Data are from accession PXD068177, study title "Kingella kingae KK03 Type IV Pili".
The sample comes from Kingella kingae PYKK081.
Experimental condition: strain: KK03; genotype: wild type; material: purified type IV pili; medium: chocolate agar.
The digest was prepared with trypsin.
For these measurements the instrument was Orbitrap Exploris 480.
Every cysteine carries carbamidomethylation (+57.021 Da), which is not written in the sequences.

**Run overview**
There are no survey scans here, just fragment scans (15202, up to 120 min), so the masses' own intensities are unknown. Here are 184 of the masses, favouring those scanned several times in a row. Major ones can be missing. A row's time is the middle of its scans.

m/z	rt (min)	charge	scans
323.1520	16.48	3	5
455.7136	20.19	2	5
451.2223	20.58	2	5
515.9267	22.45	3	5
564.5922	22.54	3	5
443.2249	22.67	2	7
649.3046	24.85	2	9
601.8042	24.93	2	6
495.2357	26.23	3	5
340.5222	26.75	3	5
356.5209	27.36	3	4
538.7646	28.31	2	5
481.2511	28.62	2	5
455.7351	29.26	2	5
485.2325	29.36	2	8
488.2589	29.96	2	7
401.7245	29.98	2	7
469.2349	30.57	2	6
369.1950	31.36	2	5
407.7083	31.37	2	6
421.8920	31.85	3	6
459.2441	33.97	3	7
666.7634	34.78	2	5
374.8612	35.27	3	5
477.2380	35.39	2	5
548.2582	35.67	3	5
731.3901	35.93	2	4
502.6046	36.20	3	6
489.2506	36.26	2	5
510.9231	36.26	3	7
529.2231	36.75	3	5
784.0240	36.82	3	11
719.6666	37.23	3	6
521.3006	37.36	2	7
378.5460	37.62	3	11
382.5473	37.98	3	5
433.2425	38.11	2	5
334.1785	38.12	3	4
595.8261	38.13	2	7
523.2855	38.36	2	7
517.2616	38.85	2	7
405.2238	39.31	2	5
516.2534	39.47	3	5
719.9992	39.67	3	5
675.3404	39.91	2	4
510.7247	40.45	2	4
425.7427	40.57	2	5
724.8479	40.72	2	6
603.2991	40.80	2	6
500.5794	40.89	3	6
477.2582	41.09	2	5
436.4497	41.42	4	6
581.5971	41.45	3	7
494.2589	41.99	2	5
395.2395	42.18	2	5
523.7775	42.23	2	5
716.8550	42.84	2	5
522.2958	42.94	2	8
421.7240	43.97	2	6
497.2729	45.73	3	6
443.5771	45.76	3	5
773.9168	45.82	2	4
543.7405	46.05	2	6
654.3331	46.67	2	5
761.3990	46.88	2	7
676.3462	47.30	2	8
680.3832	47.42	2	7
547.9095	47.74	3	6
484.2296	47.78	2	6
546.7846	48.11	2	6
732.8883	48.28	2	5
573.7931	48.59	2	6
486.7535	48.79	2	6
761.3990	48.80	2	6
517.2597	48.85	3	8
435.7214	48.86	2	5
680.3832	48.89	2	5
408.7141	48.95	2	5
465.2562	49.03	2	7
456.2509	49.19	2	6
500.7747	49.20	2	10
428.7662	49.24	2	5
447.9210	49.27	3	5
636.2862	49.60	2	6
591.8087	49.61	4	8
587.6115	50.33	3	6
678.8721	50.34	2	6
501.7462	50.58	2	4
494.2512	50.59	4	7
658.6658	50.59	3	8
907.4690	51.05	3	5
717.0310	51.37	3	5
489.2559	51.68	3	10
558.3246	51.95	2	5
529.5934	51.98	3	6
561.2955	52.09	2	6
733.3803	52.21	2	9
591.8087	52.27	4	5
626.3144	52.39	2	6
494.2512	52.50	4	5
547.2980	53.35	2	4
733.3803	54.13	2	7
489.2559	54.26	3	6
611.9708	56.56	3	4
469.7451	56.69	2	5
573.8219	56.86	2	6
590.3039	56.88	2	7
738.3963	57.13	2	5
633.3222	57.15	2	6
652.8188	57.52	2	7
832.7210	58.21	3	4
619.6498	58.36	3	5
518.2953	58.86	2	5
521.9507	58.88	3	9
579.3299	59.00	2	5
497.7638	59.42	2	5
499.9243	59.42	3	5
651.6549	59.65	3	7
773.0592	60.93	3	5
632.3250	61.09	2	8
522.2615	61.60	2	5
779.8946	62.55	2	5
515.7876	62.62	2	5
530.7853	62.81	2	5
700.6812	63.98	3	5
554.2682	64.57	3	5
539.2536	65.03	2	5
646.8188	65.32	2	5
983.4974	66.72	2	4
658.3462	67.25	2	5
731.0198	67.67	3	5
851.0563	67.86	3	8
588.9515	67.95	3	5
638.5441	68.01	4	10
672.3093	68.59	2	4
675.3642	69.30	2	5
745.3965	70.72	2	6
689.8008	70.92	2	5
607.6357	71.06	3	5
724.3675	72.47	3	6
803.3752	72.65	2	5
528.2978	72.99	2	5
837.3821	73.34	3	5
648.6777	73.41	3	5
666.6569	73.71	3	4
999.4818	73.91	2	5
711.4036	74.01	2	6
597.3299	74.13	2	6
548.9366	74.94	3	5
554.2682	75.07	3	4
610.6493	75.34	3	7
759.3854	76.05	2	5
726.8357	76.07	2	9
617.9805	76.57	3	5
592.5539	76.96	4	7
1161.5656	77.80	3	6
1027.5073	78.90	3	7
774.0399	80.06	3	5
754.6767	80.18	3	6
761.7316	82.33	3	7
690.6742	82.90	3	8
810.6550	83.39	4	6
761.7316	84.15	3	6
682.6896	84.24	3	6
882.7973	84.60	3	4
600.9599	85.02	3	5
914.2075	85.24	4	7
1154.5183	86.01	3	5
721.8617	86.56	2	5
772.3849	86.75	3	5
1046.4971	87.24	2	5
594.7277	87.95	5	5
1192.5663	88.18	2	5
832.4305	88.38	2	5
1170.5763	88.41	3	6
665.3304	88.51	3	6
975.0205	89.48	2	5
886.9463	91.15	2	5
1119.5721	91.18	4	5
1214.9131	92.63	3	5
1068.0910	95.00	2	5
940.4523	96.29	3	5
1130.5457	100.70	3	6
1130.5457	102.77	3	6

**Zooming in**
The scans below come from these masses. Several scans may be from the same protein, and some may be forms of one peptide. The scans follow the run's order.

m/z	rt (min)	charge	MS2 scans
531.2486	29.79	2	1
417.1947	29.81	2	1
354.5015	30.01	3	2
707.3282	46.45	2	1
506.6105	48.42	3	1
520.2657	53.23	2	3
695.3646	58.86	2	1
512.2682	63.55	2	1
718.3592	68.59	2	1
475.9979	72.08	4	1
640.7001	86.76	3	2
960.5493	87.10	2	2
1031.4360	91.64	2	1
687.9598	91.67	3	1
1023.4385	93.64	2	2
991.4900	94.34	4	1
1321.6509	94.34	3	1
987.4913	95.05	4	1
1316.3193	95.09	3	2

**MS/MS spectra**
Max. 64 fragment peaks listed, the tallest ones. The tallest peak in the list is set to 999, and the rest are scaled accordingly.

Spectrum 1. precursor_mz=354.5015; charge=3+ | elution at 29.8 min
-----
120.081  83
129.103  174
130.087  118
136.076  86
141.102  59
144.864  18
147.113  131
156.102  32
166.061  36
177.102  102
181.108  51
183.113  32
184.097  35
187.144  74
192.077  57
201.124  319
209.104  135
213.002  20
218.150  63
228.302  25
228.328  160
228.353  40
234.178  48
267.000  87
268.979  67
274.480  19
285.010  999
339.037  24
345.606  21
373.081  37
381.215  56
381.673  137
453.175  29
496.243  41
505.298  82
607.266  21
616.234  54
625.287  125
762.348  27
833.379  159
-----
Peptide: DLAHEDYAK
Chance of being right: 99%
Could also be: none found
Assignments: 147.113 y1, 218.150 y2, 381.215 y3, 496.243 y4, 625.287 y5, 762.348 y6, 381.673 y6 2+, 833.379 y7, 129.103 y1-H2O, 130.087 y1-NH3, 607.266 y5-H2O, 201.124 a2, 453.175 AHED internal, 136.076 immonium Y

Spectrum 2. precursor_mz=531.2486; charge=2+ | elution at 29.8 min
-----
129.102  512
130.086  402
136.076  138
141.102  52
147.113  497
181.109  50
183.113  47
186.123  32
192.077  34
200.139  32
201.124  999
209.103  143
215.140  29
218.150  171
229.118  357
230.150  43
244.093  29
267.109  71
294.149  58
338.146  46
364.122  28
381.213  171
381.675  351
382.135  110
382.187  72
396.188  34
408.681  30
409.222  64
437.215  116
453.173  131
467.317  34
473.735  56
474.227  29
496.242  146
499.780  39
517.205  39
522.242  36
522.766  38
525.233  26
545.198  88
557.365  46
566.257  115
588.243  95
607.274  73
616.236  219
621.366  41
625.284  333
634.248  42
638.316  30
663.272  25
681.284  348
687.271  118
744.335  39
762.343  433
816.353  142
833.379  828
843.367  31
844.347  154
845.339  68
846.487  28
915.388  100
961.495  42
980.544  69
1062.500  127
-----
The same neutral mass as scan 1, in a different charge state and at about the same time. Shared peaks include scan 1's y1, y2, y3, y4, y5, y6, y6 2+ and y7.
Peptide: DLAHEDYAK
Chance of being right: 99%
Could also be: none found
Assignments: 147.113 y1, 218.150 y2, 381.213 y3, 496.242 y4, 625.284 y5, 762.343 y6, 381.675 y6 2+, 833.379 y7, 473.735 y8 2+, 229.118 b2, 437.215 b4, 566.257 b5, 681.284 b6, 844.347 b7, 915.388 b8, 129.102 y1-H2O, 130.086 y1-NH3, 200.139 y2-H2O, 607.274 y5-H2O, 744.335 y6-H2O, 816.353 y7-NH3, 408.681 y7-NH3 2+, 663.272 b6-H2O, 201.124 a2, 409.222 a4, 522.242 parent-H2O 2+, 181.109 AH-CO internal, 209.103 AH internal, 267.109 HE internal, 338.146 AHE internal, 364.122 HED-H2O internal, 382.135 HED internal, 453.173 AHED internal, 545.198 HEDY internal, 136.076 immonium Y

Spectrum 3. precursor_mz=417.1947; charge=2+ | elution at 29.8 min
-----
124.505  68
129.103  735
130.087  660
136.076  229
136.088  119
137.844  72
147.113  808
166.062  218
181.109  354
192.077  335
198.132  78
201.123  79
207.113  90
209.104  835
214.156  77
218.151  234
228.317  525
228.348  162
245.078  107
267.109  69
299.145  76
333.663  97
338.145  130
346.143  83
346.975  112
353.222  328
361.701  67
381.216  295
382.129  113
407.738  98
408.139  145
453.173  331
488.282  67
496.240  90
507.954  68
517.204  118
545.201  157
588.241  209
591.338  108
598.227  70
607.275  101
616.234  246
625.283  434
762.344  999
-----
Compared with scan 2, the neutral mass is about 228.11 Da lighter. The peaks in common include that scan's y1, y2, y3, y4, y5 and y6. Shifted by that mass: scan 2's b4 to 209.104 (b2 here), b5 to 338.145 (b3 here), b6 to 453.173 (b4 here), b7 to 616.234 (b5 here).
Peptide: AHEDYAK
Chance of being right: 99%
Could also be: none found
Assignments: 147.113 y1, 218.151 y2, 381.216 y3, 496.240 y4, 625.283 y5, 762.344 y6, 209.104 b2, 338.145 b3, 453.173 b4, 616.234 b5, 129.103 y1-H2O, 130.087 y1-NH3, 201.123 y2-NH3, 607.275 y5-H2O, 598.227 b5-H2O, 181.109 a2, 588.241 a5, 245.078 ED internal, 267.109 HE internal, 408.139 EDY internal, 545.201 HEDY internal, 136.076 immonium Y

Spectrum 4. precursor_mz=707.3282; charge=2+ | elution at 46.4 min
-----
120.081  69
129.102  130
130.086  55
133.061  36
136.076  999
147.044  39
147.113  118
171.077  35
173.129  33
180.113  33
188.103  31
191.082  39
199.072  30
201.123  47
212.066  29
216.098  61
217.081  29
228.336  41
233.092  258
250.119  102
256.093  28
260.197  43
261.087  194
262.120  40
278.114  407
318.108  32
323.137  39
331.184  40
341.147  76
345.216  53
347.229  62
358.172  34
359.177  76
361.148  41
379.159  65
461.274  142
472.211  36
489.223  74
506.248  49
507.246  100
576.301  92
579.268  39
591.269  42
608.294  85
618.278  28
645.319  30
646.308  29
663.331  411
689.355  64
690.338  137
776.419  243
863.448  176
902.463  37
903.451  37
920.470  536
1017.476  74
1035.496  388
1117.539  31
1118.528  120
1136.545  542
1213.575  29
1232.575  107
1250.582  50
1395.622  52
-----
Peptide: YNTDGSLSDNSLK
Chance of being right: 99%
Could also be: none found
Assignments: 147.113 y1, 260.197 y2, 347.229 y3, 461.274 y4, 576.301 y5, 663.331 y6, 776.419 y7, 863.448 y8, 920.470 y9, 1035.496 y10, 1136.545 y11, 1250.582 y12, 278.114 b2, 379.159 b3, 129.102 y1-H2O, 130.086 y1-NH3, 645.319 y6-H2O, 646.308 y6-NH3, 902.463 y9-H2O, 903.451 y9-NH3, 1118.528 y11-H2O, 1232.575 y12-H2O, 261.087 b2-NH3, 361.148 b3-H2O, 250.119 a2, 173.129 SL-CO internal, 188.103 NT-CO internal, 199.072 TD-H2O internal, 201.123 SL internal, 216.098 NT internal, 217.081 TD internal, 136.076 immonium Y

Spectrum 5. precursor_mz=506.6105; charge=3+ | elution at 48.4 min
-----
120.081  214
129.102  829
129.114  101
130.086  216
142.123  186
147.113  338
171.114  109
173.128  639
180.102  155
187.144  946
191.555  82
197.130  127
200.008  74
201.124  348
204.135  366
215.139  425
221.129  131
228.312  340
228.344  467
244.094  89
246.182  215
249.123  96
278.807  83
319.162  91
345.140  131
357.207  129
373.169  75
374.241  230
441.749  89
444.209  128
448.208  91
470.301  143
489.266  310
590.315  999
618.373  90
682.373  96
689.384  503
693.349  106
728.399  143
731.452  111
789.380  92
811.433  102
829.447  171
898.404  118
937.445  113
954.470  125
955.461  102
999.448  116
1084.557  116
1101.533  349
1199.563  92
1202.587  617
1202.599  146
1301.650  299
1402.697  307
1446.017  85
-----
Peptide: KIDLSNGTVTDGAVK
Chance of being right: 99%
Could also be: none found
Assignments: 147.113 y1, 246.182 y2, 374.241 y4, 489.266 y5, 590.315 y6, 689.384 y7, 470.301 b4, 728.399 b7, 829.447 b8, 129.102 y1-H2O, 130.086 y1-NH3, 811.433 b8-H2O, 244.094 DGA internal, 345.140 TDGA internal

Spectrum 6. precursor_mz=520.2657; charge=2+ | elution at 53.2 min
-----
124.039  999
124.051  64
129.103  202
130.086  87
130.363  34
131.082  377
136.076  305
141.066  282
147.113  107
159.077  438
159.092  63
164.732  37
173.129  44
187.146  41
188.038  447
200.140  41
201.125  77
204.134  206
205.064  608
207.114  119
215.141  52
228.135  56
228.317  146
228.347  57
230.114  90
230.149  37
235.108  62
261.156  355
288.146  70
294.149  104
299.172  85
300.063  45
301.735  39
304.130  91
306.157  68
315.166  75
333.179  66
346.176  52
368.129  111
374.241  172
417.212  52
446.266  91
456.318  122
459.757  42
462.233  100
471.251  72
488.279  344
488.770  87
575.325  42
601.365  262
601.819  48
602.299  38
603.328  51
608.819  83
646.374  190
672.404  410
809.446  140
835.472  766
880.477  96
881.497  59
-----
Peptide: GM[+15.9949]YALNIGGK
Chance of being right: 99%
Could also be: none found
Assignments: 147.113 y1, 204.134 y2, 261.156 y3, 374.241 y4, 488.279 y5, 601.365 y6, 672.404 y7, 835.472 y8, 205.064 b2, 368.129 b3, 129.103 y1-H2O, 130.086 y1-NH3, 141.066 b2-CH4SO, 304.130 b3-CH4SO, 200.140 LN-CO internal, 207.114 YA-CO internal, 228.135 LN internal, 235.108 YA internal, 299.172 ALN internal, 462.233 YALN internal, 136.076 immonium Y

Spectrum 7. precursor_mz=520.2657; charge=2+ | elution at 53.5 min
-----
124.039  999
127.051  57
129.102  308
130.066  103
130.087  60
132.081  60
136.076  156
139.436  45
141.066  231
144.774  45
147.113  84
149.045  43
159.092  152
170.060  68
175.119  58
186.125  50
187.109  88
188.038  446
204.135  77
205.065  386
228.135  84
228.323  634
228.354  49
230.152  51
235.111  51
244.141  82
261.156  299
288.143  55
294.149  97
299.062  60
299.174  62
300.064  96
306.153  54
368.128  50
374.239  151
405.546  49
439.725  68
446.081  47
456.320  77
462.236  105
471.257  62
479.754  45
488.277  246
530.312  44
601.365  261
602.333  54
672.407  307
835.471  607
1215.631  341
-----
Same precursor as scan 6 and at about the same time. Shared peaks include that scan's y1, y2, y3, y4, y5, y6, y7 and y8.
Peptide: GM[+15.9949]YALNIGGK
Chance of being right: 99%
Could also be: none found
Assignments: 147.113 y1, 204.135 y2, 261.156 y3, 374.239 y4, 488.277 y5, 601.365 y6, 672.407 y7, 835.471 y8, 205.065 b2, 368.128 b3, 129.102 y1-H2O, 130.087 y1-NH3, 186.125 y2-H2O, 187.109 y2-NH3, 471.257 y5-NH3, 141.066 b2-CH4SO, 228.135 IGG internal, 299.174 ALN internal, 462.236 YALN internal, 136.076 immonium Y

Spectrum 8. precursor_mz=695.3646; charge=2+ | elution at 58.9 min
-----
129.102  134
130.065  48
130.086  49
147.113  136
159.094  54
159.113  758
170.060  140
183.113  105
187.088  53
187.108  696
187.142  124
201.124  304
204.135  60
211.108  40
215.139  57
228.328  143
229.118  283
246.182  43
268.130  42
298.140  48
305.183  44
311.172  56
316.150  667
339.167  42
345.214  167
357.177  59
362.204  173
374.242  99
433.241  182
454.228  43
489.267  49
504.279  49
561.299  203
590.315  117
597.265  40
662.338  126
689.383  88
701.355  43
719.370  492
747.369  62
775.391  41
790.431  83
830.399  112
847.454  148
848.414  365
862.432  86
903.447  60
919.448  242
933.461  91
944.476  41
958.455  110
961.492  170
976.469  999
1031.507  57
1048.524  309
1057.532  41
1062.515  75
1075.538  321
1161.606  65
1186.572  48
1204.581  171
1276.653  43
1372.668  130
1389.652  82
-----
Against scan 5, this peptide measures about 128.10 Da lighter. Shared peaks include scan 5's y1, y2, y4, y5, y6 and y7. Shifted by that mass: scan 5's b8 to 701.355 (b7 here).
Peptide: IDLSNGTVTDGAVK
Chance of being right: 99%
Could also be: none found
Assignments: 147.113 y1, 246.182 y2, 374.242 y4, 489.267 y5, 590.315 y6, 689.383 y7, 790.431 y8, 847.454 y9, 961.492 y10, 1048.524 y11, 1161.606 y12, 1276.653 y13, 229.118 b2, 701.355 b7, 129.102 y1-H2O, 130.086 y1-NH3, 944.476 y10-NH3, 1031.507 y11-NH3, 211.108 b2-H2O, 201.124 a2
Probably co-isolated: SVEVGAEGTGAAGTGK (2+), giving 187.108 b2, 204.135 y2, 305.183 y3, 316.150 b3, 362.204 y4, 433.241 y5, 504.279 y6, 561.299 y7, 719.370 y9, 848.414 y10, 919.448 y11, 976.469 y12, 1075.538 y13, 1204.581 y14

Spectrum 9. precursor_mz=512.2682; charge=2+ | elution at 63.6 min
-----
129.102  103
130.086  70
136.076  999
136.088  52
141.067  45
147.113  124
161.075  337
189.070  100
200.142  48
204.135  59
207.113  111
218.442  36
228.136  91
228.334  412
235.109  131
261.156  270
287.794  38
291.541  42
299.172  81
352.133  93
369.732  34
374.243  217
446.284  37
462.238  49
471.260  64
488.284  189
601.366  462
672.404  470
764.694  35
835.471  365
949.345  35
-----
Against scan 6, this peptide measures about 16.00 Da lighter. The peaks in common include that scan's y1, y2, y3, y4, y5, y6, y7 and y8. Shifted by that mass: scan 6's b2 to 189.070, b3 to 352.133.
Peptide: GMYALNIGGK
Chance of being right: 99%
Could also be: none found
Assignments: 147.113 y1, 204.135 y2, 261.156 y3, 374.243 y4, 488.284 y5, 601.366 y6, 672.404 y7, 835.471 y8, 189.070 b2, 352.133 b3, 129.102 y1-H2O, 130.086 y1-NH3, 471.260 y5-NH3, 161.075 a2, 207.113 YA-CO internal, 228.136 LN internal, 235.109 YA internal, 299.172 ALN internal, 462.238 YALN internal, 136.076 immonium Y

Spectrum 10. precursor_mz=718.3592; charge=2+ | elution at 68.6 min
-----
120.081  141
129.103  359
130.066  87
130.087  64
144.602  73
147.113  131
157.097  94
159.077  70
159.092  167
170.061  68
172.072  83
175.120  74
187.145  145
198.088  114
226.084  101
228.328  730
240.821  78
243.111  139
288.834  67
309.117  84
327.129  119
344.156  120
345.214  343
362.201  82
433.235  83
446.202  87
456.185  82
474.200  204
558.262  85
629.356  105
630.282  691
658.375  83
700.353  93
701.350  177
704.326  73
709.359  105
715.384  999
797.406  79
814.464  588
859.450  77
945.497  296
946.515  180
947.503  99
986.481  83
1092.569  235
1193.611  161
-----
Peptide: QNTFMVGALGQGGR
Chance of being right: 99%
Could also be: none found
Assignments: 175.120 y1, 658.375 y7, 715.384 y8, 814.464 y9, 945.497 y10, 1092.569 y11, 1193.611 y12, 243.111 b2, 344.156 b3, 226.084 b2-NH3, 327.129 b3-NH3, 474.200 b4-NH3, 709.359 parent-H2O 2+, 129.103 VG-CO internal, 157.097 VG internal, 120.081 immonium F

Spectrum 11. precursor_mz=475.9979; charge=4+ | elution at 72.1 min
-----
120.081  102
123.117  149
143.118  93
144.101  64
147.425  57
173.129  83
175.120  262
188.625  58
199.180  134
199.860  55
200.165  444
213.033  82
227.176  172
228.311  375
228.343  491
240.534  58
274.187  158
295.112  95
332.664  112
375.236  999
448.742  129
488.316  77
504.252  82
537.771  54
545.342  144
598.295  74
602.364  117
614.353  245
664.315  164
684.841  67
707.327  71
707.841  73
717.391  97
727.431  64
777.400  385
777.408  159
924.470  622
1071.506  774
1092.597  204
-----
Peptide: DSARPHLFM[+15.9949]IN[+0.9840]GGITVR
Chance of being right: 90%
Could also be: none found
Assignments: 175.120 y1, 274.187 y2, 375.236 y3, 488.316 y4, 545.342 y5, 602.364 y6, 717.391 y7, 664.315 b6, 332.664 b6 2+, 777.400 b7, 924.470 b8, 1071.506 b9, 707.327 b13 2+, 295.112 FM[+15.9949] internal, 120.081 immonium F

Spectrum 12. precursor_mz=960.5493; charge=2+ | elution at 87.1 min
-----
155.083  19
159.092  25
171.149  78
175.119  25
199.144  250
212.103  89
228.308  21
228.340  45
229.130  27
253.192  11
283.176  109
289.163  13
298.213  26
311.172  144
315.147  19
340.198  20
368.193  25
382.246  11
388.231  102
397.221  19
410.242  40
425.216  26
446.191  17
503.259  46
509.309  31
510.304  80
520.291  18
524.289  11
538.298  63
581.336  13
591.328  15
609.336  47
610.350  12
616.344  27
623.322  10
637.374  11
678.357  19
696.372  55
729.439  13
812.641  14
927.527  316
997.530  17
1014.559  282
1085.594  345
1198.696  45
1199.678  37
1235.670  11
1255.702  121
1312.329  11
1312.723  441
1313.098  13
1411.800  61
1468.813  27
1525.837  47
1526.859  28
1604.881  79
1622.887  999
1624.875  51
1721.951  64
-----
Peptide: VVVPGGVGGLASPTLLDVNR
Chance of being right: 99%
Could also be: none found
Assignments: 175.119 y1, 289.163 y2, 388.231 y3, 503.259 y4, 616.344 y5, 927.527 y8, 1014.559 y9, 1085.594 y10, 1255.702 y12, 1312.723 y13, 1411.800 y14, 1468.813 y15, 1525.837 y16, 1622.887 y17, 1721.951 y18, 199.144 b2, 298.213 b3, 509.309 b6, 997.530 y9-NH3, 591.328 y11-NH3 2+, 1604.881 y17-H2O, 171.149 a2, 155.083 PG internal, 212.103 PGG internal, 311.172 VPGG internal, 368.193 PGGVG internal, 425.216 PGGVGG internal

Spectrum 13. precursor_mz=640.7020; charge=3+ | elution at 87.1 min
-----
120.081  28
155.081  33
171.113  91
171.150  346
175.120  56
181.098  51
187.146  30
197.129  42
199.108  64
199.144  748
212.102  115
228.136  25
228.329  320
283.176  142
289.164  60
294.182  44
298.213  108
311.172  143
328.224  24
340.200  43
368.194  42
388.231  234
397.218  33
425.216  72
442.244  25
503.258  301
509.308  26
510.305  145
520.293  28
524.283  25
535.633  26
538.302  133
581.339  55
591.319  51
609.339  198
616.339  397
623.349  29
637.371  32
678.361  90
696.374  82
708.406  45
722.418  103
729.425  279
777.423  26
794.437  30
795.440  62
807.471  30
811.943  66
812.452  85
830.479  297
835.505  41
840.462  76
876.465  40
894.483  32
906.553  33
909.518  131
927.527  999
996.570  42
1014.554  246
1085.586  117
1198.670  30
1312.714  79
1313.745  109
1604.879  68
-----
Same neutral mass as scan 12, in a different charge state and at about the same time. Recurring here: scan 12's y2, y3, y4, y5, y8, y9, y10 and y13.
Peptide: VVVPGGVGGLASPTLLDVNR
Chance of being right: 99%
Could also be: none found
Assignments: 175.120 y1, 289.164 y2, 388.231 y3, 503.258 y4, 616.339 y5, 729.425 y6, 830.479 y7, 927.527 y8, 1014.554 y9, 1085.586 y10, 1198.670 y11, 1312.714 y13, 811.943 y17 2+, 199.144 b2, 298.213 b3, 509.308 b6, 722.418 b9, 835.505 b10, 906.553 b11, 812.452 y7-H2O, 909.518 y8-H2O, 1604.879 y17-H2O, 171.150 a2, 155.081 PG internal, 171.113 GL internal, 181.098 PT-H2O internal, 197.129 VP internal, 199.108 PT internal, 212.102 PGG internal, 228.136 GGL internal, 311.172 VPGG internal, 328.224 TLL internal, 368.194 PGGVG internal, 425.216 PGGVGG internal

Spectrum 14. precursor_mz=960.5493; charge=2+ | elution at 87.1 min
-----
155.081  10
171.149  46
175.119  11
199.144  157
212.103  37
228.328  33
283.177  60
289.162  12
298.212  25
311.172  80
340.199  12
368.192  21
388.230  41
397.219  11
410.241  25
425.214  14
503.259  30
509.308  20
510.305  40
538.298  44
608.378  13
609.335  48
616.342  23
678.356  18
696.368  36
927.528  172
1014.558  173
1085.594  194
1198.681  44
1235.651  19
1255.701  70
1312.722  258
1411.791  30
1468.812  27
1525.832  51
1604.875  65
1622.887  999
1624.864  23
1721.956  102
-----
The same precursor as scan 12 and at about the same time. Recurring here: that scan's y10, y12, y13, y14, y15, y16, y17 and y18.
Peptide: VVVPGGVGGLASPTLLDVNR
Chance of being right: 99%
Could also be: none found
Assignments: 175.119 y1, 289.162 y2, 388.230 y3, 503.259 y4, 616.342 y5, 927.528 y8, 1014.558 y9, 1085.594 y10, 1198.681 y11, 1255.701 y12, 1312.722 y13, 1411.791 y14, 1468.812 y15, 1525.832 y16, 1622.887 y17, 1721.956 y18, 199.144 b2, 298.212 b3, 509.308 b6, 608.378 b7, 1604.875 y17-H2O, 171.149 a2, 155.081 PG internal, 212.103 PGG internal, 311.172 VPGG internal, 368.192 PGGVG internal, 425.214 PGGVGG internal

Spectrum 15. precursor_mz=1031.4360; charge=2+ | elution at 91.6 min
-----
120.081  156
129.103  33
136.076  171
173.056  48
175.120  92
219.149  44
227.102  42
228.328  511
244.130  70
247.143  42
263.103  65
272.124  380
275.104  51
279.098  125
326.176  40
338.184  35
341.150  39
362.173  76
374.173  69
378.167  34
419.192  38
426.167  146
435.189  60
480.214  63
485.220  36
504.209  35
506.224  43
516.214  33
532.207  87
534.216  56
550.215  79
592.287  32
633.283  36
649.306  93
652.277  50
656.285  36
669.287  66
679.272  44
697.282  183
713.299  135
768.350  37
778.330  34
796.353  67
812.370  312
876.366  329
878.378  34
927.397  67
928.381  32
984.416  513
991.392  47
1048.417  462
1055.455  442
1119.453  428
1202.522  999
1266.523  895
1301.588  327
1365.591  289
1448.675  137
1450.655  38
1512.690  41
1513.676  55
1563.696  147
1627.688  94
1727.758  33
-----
Peptide: DGVYDFVFAGDYGGNM[+15.9949]YR
Chance of being right: 99%
Could also be: none found
Assignments: 175.120 y1, 338.184 y2, 485.220 y3, 656.285 y5, 713.299 y6, 876.366 y7, 991.392 y8, 1048.417 y9, 1119.453 y10, 1266.523 y11, 1365.591 y12, 1627.688 y14, 173.056 b2, 272.124 b3, 435.189 b4, 550.215 b5, 697.282 b6, 796.353 b7, 592.287 y5-CH4SO, 649.306 y6-CH4SO, 812.370 y7-CH4SO, 927.397 y8-CH4SO, 984.416 y9-CH4SO, 1055.455 y10-CH4SO, 1202.522 y11-CH4SO, 1301.588 y12-CH4SO, 1563.696 y14-CH4SO, 532.207 b5-H2O, 679.272 b6-H2O, 244.130 a3, 669.287 a6, 219.149 FV-CO internal, 247.143 FV internal, 263.103 DF internal, 279.098 YD internal, 362.173 DFV internal, 378.167 VYD internal, 426.167 YDF internal, 120.081 immonium F, 136.076 immonium Y

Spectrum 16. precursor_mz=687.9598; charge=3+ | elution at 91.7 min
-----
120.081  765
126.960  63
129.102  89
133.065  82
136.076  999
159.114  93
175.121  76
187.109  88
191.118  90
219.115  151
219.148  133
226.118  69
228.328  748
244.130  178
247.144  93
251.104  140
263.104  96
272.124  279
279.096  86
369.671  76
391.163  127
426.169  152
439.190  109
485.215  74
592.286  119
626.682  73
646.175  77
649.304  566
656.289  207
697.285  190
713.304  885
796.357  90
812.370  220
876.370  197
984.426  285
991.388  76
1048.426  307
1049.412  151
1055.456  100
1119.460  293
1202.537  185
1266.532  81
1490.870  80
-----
The same neutral mass as scan 15, at another charge and at about the same time. Shared peaks include that scan's y3, y5, y6, y7, y8, y9, y10 and y11.
Peptide: DGVYDFVFAGDYGGNM[+15.9949]YR
Chance of being right: 99%
Could also be: none found
Assignments: 175.121 y1, 485.215 y3, 656.289 y5, 713.304 y6, 876.370 y7, 991.388 y8, 1048.426 y9, 1119.460 y10, 1266.532 y11, 272.124 b3, 697.285 b6, 796.357 b7, 592.286 y5-CH4SO, 649.304 y6-CH4SO, 812.370 y7-CH4SO, 984.426 y9-CH4SO, 1055.456 y10-CH4SO, 244.130 a3, 191.118 FA-CO internal, 219.115 FA internal, 247.144 FV internal, 263.104 DF internal, 391.163 FAGD internal, 426.169 YDF internal, 120.081 immonium F, 136.076 immonium Y

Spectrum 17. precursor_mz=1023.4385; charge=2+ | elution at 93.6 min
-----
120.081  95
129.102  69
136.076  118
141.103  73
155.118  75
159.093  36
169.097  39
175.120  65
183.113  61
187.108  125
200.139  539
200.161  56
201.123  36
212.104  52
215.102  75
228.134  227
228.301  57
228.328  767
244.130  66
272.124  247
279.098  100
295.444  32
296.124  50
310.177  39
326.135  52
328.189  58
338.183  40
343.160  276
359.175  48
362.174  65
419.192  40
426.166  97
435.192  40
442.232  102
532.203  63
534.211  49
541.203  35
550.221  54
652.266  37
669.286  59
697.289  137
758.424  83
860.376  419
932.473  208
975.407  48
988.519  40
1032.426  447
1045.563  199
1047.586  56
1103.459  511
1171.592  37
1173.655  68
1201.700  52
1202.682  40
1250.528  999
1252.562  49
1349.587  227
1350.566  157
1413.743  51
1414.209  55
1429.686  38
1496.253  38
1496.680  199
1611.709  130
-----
Compared with scan 15, this peptide measures about 15.99 Da lighter. The peaks in common include scan 15's b3, b4, b5, b6, y1 and y2. Moved by the same mass: that scan's y7 to 860.376, y8 to 975.407, y9 to 1032.426, y10 to 1103.459, y11 to 1250.528.
Peptide: DGVYDFVFAGDYGGNMYR
Chance of being right: 99%
Could also be: none found
Assignments: 175.120 y1, 338.183 y2, 860.376 y7, 975.407 y8, 1032.426 y9, 1103.459 y10, 1250.528 y11, 1496.680 y13, 1611.709 y14, 272.124 b3, 435.192 b4, 550.221 b5, 697.289 b6, 1349.587 b12, 532.203 b5-H2O, 244.130 a3, 279.098 YD internal, 362.174 DFV internal, 426.166 YDF internal, 120.081 immonium F, 136.076 immonium Y

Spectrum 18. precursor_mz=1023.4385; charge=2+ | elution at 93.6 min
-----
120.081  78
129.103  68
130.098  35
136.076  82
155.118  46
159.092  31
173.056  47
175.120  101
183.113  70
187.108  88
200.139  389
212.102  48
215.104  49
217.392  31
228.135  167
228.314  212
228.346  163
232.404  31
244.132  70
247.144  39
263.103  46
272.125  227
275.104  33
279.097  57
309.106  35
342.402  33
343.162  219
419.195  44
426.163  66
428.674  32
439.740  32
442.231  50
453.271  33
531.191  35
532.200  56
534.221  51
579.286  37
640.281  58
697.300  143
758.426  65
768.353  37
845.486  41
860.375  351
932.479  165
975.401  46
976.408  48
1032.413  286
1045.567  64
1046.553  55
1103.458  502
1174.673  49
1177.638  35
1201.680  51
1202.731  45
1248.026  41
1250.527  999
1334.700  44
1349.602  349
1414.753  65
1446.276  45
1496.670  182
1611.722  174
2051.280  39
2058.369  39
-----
The same precursor as scan 17 and at about the same time. Shared peaks include that scan's b3, y1, y7, y8, y9, y10, y11 and y13.
Peptide: DGVYDFVFAGDYGGNMYR
Chance of being right: 99%
Could also be: none found
Assignments: 175.120 y1, 640.281 y5, 697.300 y6, 860.375 y7, 975.401 y8, 1032.413 y9, 1103.458 y10, 1250.527 y11, 1349.602 y12, 1496.670 y13, 173.056 b2, 272.125 b3, 532.200 b5-H2O, 244.132 a3, 247.144 FV internal, 263.103 DF internal, 279.097 YD internal, 120.081 immonium F, 136.076 immonium Y, 976.408 y8 M+1

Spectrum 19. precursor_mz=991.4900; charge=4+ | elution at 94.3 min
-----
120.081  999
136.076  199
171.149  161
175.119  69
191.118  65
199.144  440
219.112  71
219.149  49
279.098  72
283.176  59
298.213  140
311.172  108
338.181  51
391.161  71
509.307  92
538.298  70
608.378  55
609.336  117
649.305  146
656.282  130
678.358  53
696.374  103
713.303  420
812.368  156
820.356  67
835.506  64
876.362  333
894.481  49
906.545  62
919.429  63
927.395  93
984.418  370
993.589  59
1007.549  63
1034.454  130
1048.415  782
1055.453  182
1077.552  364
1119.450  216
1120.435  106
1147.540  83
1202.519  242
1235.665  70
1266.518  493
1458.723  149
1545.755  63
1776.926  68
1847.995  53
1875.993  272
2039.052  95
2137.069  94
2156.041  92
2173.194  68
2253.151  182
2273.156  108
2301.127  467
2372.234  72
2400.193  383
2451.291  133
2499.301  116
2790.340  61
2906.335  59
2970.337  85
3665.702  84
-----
Against scan 16, the neutral mass is about 1901.07 Da heavier. Shared peaks include scan 16's y1, y5, y6, y7, y9, y10 and y11. Shifted by that mass: that scan's b3 to 2173.194 (b23 here).
Peptide: VVVPGGVGGLASPTLLDVNRDGVYDFVFAGDYGGNM[+15.9949]YR
Chance of being right: 90%
Could also be: none found
Assignments: 175.119 y1, 338.181 y2, 656.282 y5, 713.303 y6, 876.362 y7, 1048.415 y9, 1119.450 y10, 1266.518 y11, 2970.337 y26, 3665.702 y35, 199.144 b2, 298.213 b3, 509.307 b6, 608.378 b7, 835.506 b10, 906.545 b11, 2173.194 b23, 2451.291 b25, 649.305 y6-CH4SO, 812.368 y7-CH4SO, 927.395 y8-CH4SO, 984.418 y9-CH4SO, 1055.453 y10-CH4SO, 1202.519 y11-CH4SO, 171.149 a2, 191.118 FA-CO internal, 219.112 FA internal, 279.098 YD internal, 311.172 VPGG internal, 391.161 FAGD internal, 120.081 immonium F, 136.076 immonium Y

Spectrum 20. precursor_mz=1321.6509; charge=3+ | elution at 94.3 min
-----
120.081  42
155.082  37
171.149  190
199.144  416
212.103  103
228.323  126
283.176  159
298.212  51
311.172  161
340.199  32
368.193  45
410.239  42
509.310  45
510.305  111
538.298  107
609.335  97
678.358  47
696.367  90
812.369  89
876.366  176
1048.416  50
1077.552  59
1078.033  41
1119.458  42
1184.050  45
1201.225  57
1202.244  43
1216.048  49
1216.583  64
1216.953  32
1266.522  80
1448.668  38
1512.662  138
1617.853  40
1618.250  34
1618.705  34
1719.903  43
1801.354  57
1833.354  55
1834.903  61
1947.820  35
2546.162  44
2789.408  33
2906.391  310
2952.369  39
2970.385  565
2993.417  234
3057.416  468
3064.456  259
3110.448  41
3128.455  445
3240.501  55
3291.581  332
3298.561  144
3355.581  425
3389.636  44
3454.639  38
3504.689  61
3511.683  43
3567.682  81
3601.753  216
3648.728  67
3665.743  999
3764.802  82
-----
Same neutral mass as scan 19, at another charge and at about the same time. Shared peaks include that scan's b3, b6, y7, y9, y10, y11, y26 and y35.
Peptide: VVVPGGVGGLASPTLLDVNRDGVYDFVFAGDYGGNM[+15.9949]YR
Chance of being right: 90%
Could also be: none found
Assignments: 876.366 y7, 1048.416 y9, 1119.458 y10, 1266.522 y11, 1512.662 y13, 1216.048 y21 2+, 2970.385 y26, 3057.416 y27, 3128.455 y28, 3298.561 y30, 3355.581 y31, 3454.639 y32, 3511.683 y33, 3665.743 y35, 1833.354 y35 2+, 3764.802 y36, 199.144 b2, 298.212 b3, 509.310 b6, 812.369 y7-CH4SO, 1448.668 y13-CH4SO, 1184.050 y21-CH4SO 2+, 2906.391 y26-CH4SO, 2952.369 y26-H2O, 2993.417 y27-CH4SO, 3064.456 y28-CH4SO, 3110.448 y28-H2O, 3291.581 y31-CH4SO, 3504.689 y34-CH4SO, 3601.753 y35-CH4SO, 3648.728 y35-NH3, 171.149 a2, 155.082 PG internal, 212.103 PGG internal, 311.172 VPGG internal, 368.193 PGGVG internal, 120.081 immonium F

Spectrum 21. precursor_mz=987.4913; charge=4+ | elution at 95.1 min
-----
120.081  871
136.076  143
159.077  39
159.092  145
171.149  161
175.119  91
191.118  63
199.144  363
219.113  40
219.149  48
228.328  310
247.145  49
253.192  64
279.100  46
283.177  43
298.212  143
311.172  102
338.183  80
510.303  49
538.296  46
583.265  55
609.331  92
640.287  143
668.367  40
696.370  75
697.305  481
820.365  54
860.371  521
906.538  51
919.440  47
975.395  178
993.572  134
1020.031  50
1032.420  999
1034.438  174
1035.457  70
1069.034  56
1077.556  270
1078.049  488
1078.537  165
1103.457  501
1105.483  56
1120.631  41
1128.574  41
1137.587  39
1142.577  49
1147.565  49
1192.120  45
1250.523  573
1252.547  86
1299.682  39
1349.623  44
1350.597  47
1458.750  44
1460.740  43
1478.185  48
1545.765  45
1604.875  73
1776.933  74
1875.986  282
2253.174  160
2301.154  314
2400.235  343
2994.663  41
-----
Compared with scan 20, the neutral mass is about 15.99 Da lighter. The peaks in common include that scan's b2 and b3. Moved by the same mass: that scan's y7 to 860.371, y9 to 1032.420, y10 to 1103.457, y11 to 1250.523.
Peptide: VVVPGGVGGLASPTLLDVNRDGVYDFVFAGDYGGNMYR
Chance of being right: 90%
Could also be: none found
Assignments: 175.119 y1, 338.183 y2, 583.265 y4, 640.287 y5, 697.305 y6, 860.371 y7, 975.395 y8, 1032.420 y9, 1103.457 y10, 1250.523 y11, 919.440 y24 3+, 199.144 b2, 298.212 b3, 906.538 b11, 993.572 b12, 1299.682 b26 2+, 171.149 a2, 159.077 AS internal, 191.118 FA-CO internal, 219.113 FA internal, 219.149 FV-CO internal, 247.145 FV internal, 311.172 VPGG internal, 120.081 immonium F, 136.076 immonium Y

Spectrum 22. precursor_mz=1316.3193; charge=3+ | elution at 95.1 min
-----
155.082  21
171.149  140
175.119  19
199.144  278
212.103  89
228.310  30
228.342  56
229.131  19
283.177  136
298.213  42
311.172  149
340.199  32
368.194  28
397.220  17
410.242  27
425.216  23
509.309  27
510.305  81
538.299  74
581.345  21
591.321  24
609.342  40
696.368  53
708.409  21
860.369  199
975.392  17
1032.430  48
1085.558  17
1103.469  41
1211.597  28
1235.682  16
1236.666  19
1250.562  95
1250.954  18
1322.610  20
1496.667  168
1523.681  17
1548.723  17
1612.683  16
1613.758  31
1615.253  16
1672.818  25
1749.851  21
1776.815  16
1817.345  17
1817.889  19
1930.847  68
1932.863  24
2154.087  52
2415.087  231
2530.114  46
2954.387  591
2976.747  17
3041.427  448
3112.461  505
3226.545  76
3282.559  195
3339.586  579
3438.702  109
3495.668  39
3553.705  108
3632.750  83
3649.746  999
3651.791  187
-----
The same neutral mass as scan 21, at another charge and at about the same time. The peaks in common include scan 21's b2, b3, y1, y7, y8, y9 and y10.
Peptide: VVVPGGVGGLASPTLLDVNRDGVYDFVFAGDYGGNMYR
Chance of being right: 99%
Could also be: none found
Assignments: 175.119 y1, 860.369 y7, 975.392 y8, 1032.430 y9, 1103.469 y10, 1496.667 y13, 1930.847 y17, 2415.087 y21, 2530.114 y22, 2954.387 y26, 3041.427 y27, 3112.461 y28, 3282.559 y30, 3339.586 y31, 3495.668 y33, 3649.746 y35, 199.144 b2, 298.213 b3, 509.309 b6, 171.149 a2, 155.082 PG internal, 212.103 PGG internal, 311.172 VPGG internal, 368.194 PGGVG internal, 425.216 PGGVGG internal

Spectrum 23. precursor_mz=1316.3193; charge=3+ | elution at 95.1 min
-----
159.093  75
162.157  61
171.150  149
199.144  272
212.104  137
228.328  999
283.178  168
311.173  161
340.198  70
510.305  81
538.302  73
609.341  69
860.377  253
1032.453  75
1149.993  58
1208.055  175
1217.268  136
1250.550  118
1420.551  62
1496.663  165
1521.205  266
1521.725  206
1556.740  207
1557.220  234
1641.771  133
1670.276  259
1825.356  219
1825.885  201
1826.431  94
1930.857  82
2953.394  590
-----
The same precursor as scan 22 and at about the same time. Shared peaks include scan 22's b2, y7, y13 and y17.
Peptide: VVVPGGVGGLASPTLLDVNRDGVYDFVFAGDYGGNMYR
Chance of being right: 90%
Could also be: none found
Assignments: 860.377 y7, 1250.550 y11, 1496.663 y13, 1930.857 y17, 1208.055 y21 2+, 1521.205 y27 2+, 1556.740 y28 2+, 1641.771 y30 2+, 1670.276 y31 2+, 1825.356 y35 2+, 199.144 b2, 1149.993 y20-NH3 2+, 171.150 a2, 212.104 PGG internal, 311.173 VPGG internal

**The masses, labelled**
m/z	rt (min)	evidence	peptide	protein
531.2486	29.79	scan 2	DLAHEDYAK	pilC1
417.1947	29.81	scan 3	AHEDYAK	pilC1
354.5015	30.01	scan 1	DLAHEDYAK	pilC1
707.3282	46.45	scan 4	YNTDGSLSDNSLK	pilC1
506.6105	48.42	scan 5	KIDLSNGTVTDGAVK	pilC1
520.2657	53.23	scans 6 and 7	GM[+15.9949]YALNIGGK	pilC1
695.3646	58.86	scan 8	IDLSNGTVTDGAVK	pilC1
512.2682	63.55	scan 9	GMYALNIGGK	pilC1
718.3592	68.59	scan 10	QNTFMVGALGQGGR	pilC1
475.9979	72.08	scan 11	DSARPHLFM[+15.9949]IN[+0.9840]GGITVR	pilC1
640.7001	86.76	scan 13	VVVPGGVGGLASPTLLDVNR	pilC1
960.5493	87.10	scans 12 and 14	VVVPGGVGGLASPTLLDVNR	pilC1
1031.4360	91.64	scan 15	DGVYDFVFAGDYGGNM[+15.9949]YR	pilC1
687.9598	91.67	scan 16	DGVYDFVFAGDYGGNM[+15.9949]YR	pilC1
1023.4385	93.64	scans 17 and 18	DGVYDFVFAGDYGGNMYR	pilC1
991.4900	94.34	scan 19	VVVPGGVGGLASPTLLDVNRDGVYDFVFAGDYGGNM[+15.9949]YR	pilC1
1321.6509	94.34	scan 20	VVVPGGVGGLASPTLLDVNRDGVYDFVFAGDYGGNM[+15.9949]YR	pilC1
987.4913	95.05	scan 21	VVVPGGVGGLASPTLLDVNRDGVYDFVFAGDYGGNMYR	pilC1
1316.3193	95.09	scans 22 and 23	VVVPGGVGGLASPTLLDVNRDGVYDFVFAGDYGGNMYR	pilC1

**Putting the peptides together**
- Scans 1, 2, 3, 4, 5, 6, 7, 8, 9, 10, 11, 12, 13, 14, 15, 16, 17, 18, 19, 20, 21, 22 and 23: 11 peptides of PilC1 (pilC1, B6SE66). These scans cover residues 729-754, 763-786, 838-850, 906-943 and 948-962 of its 1362 residues.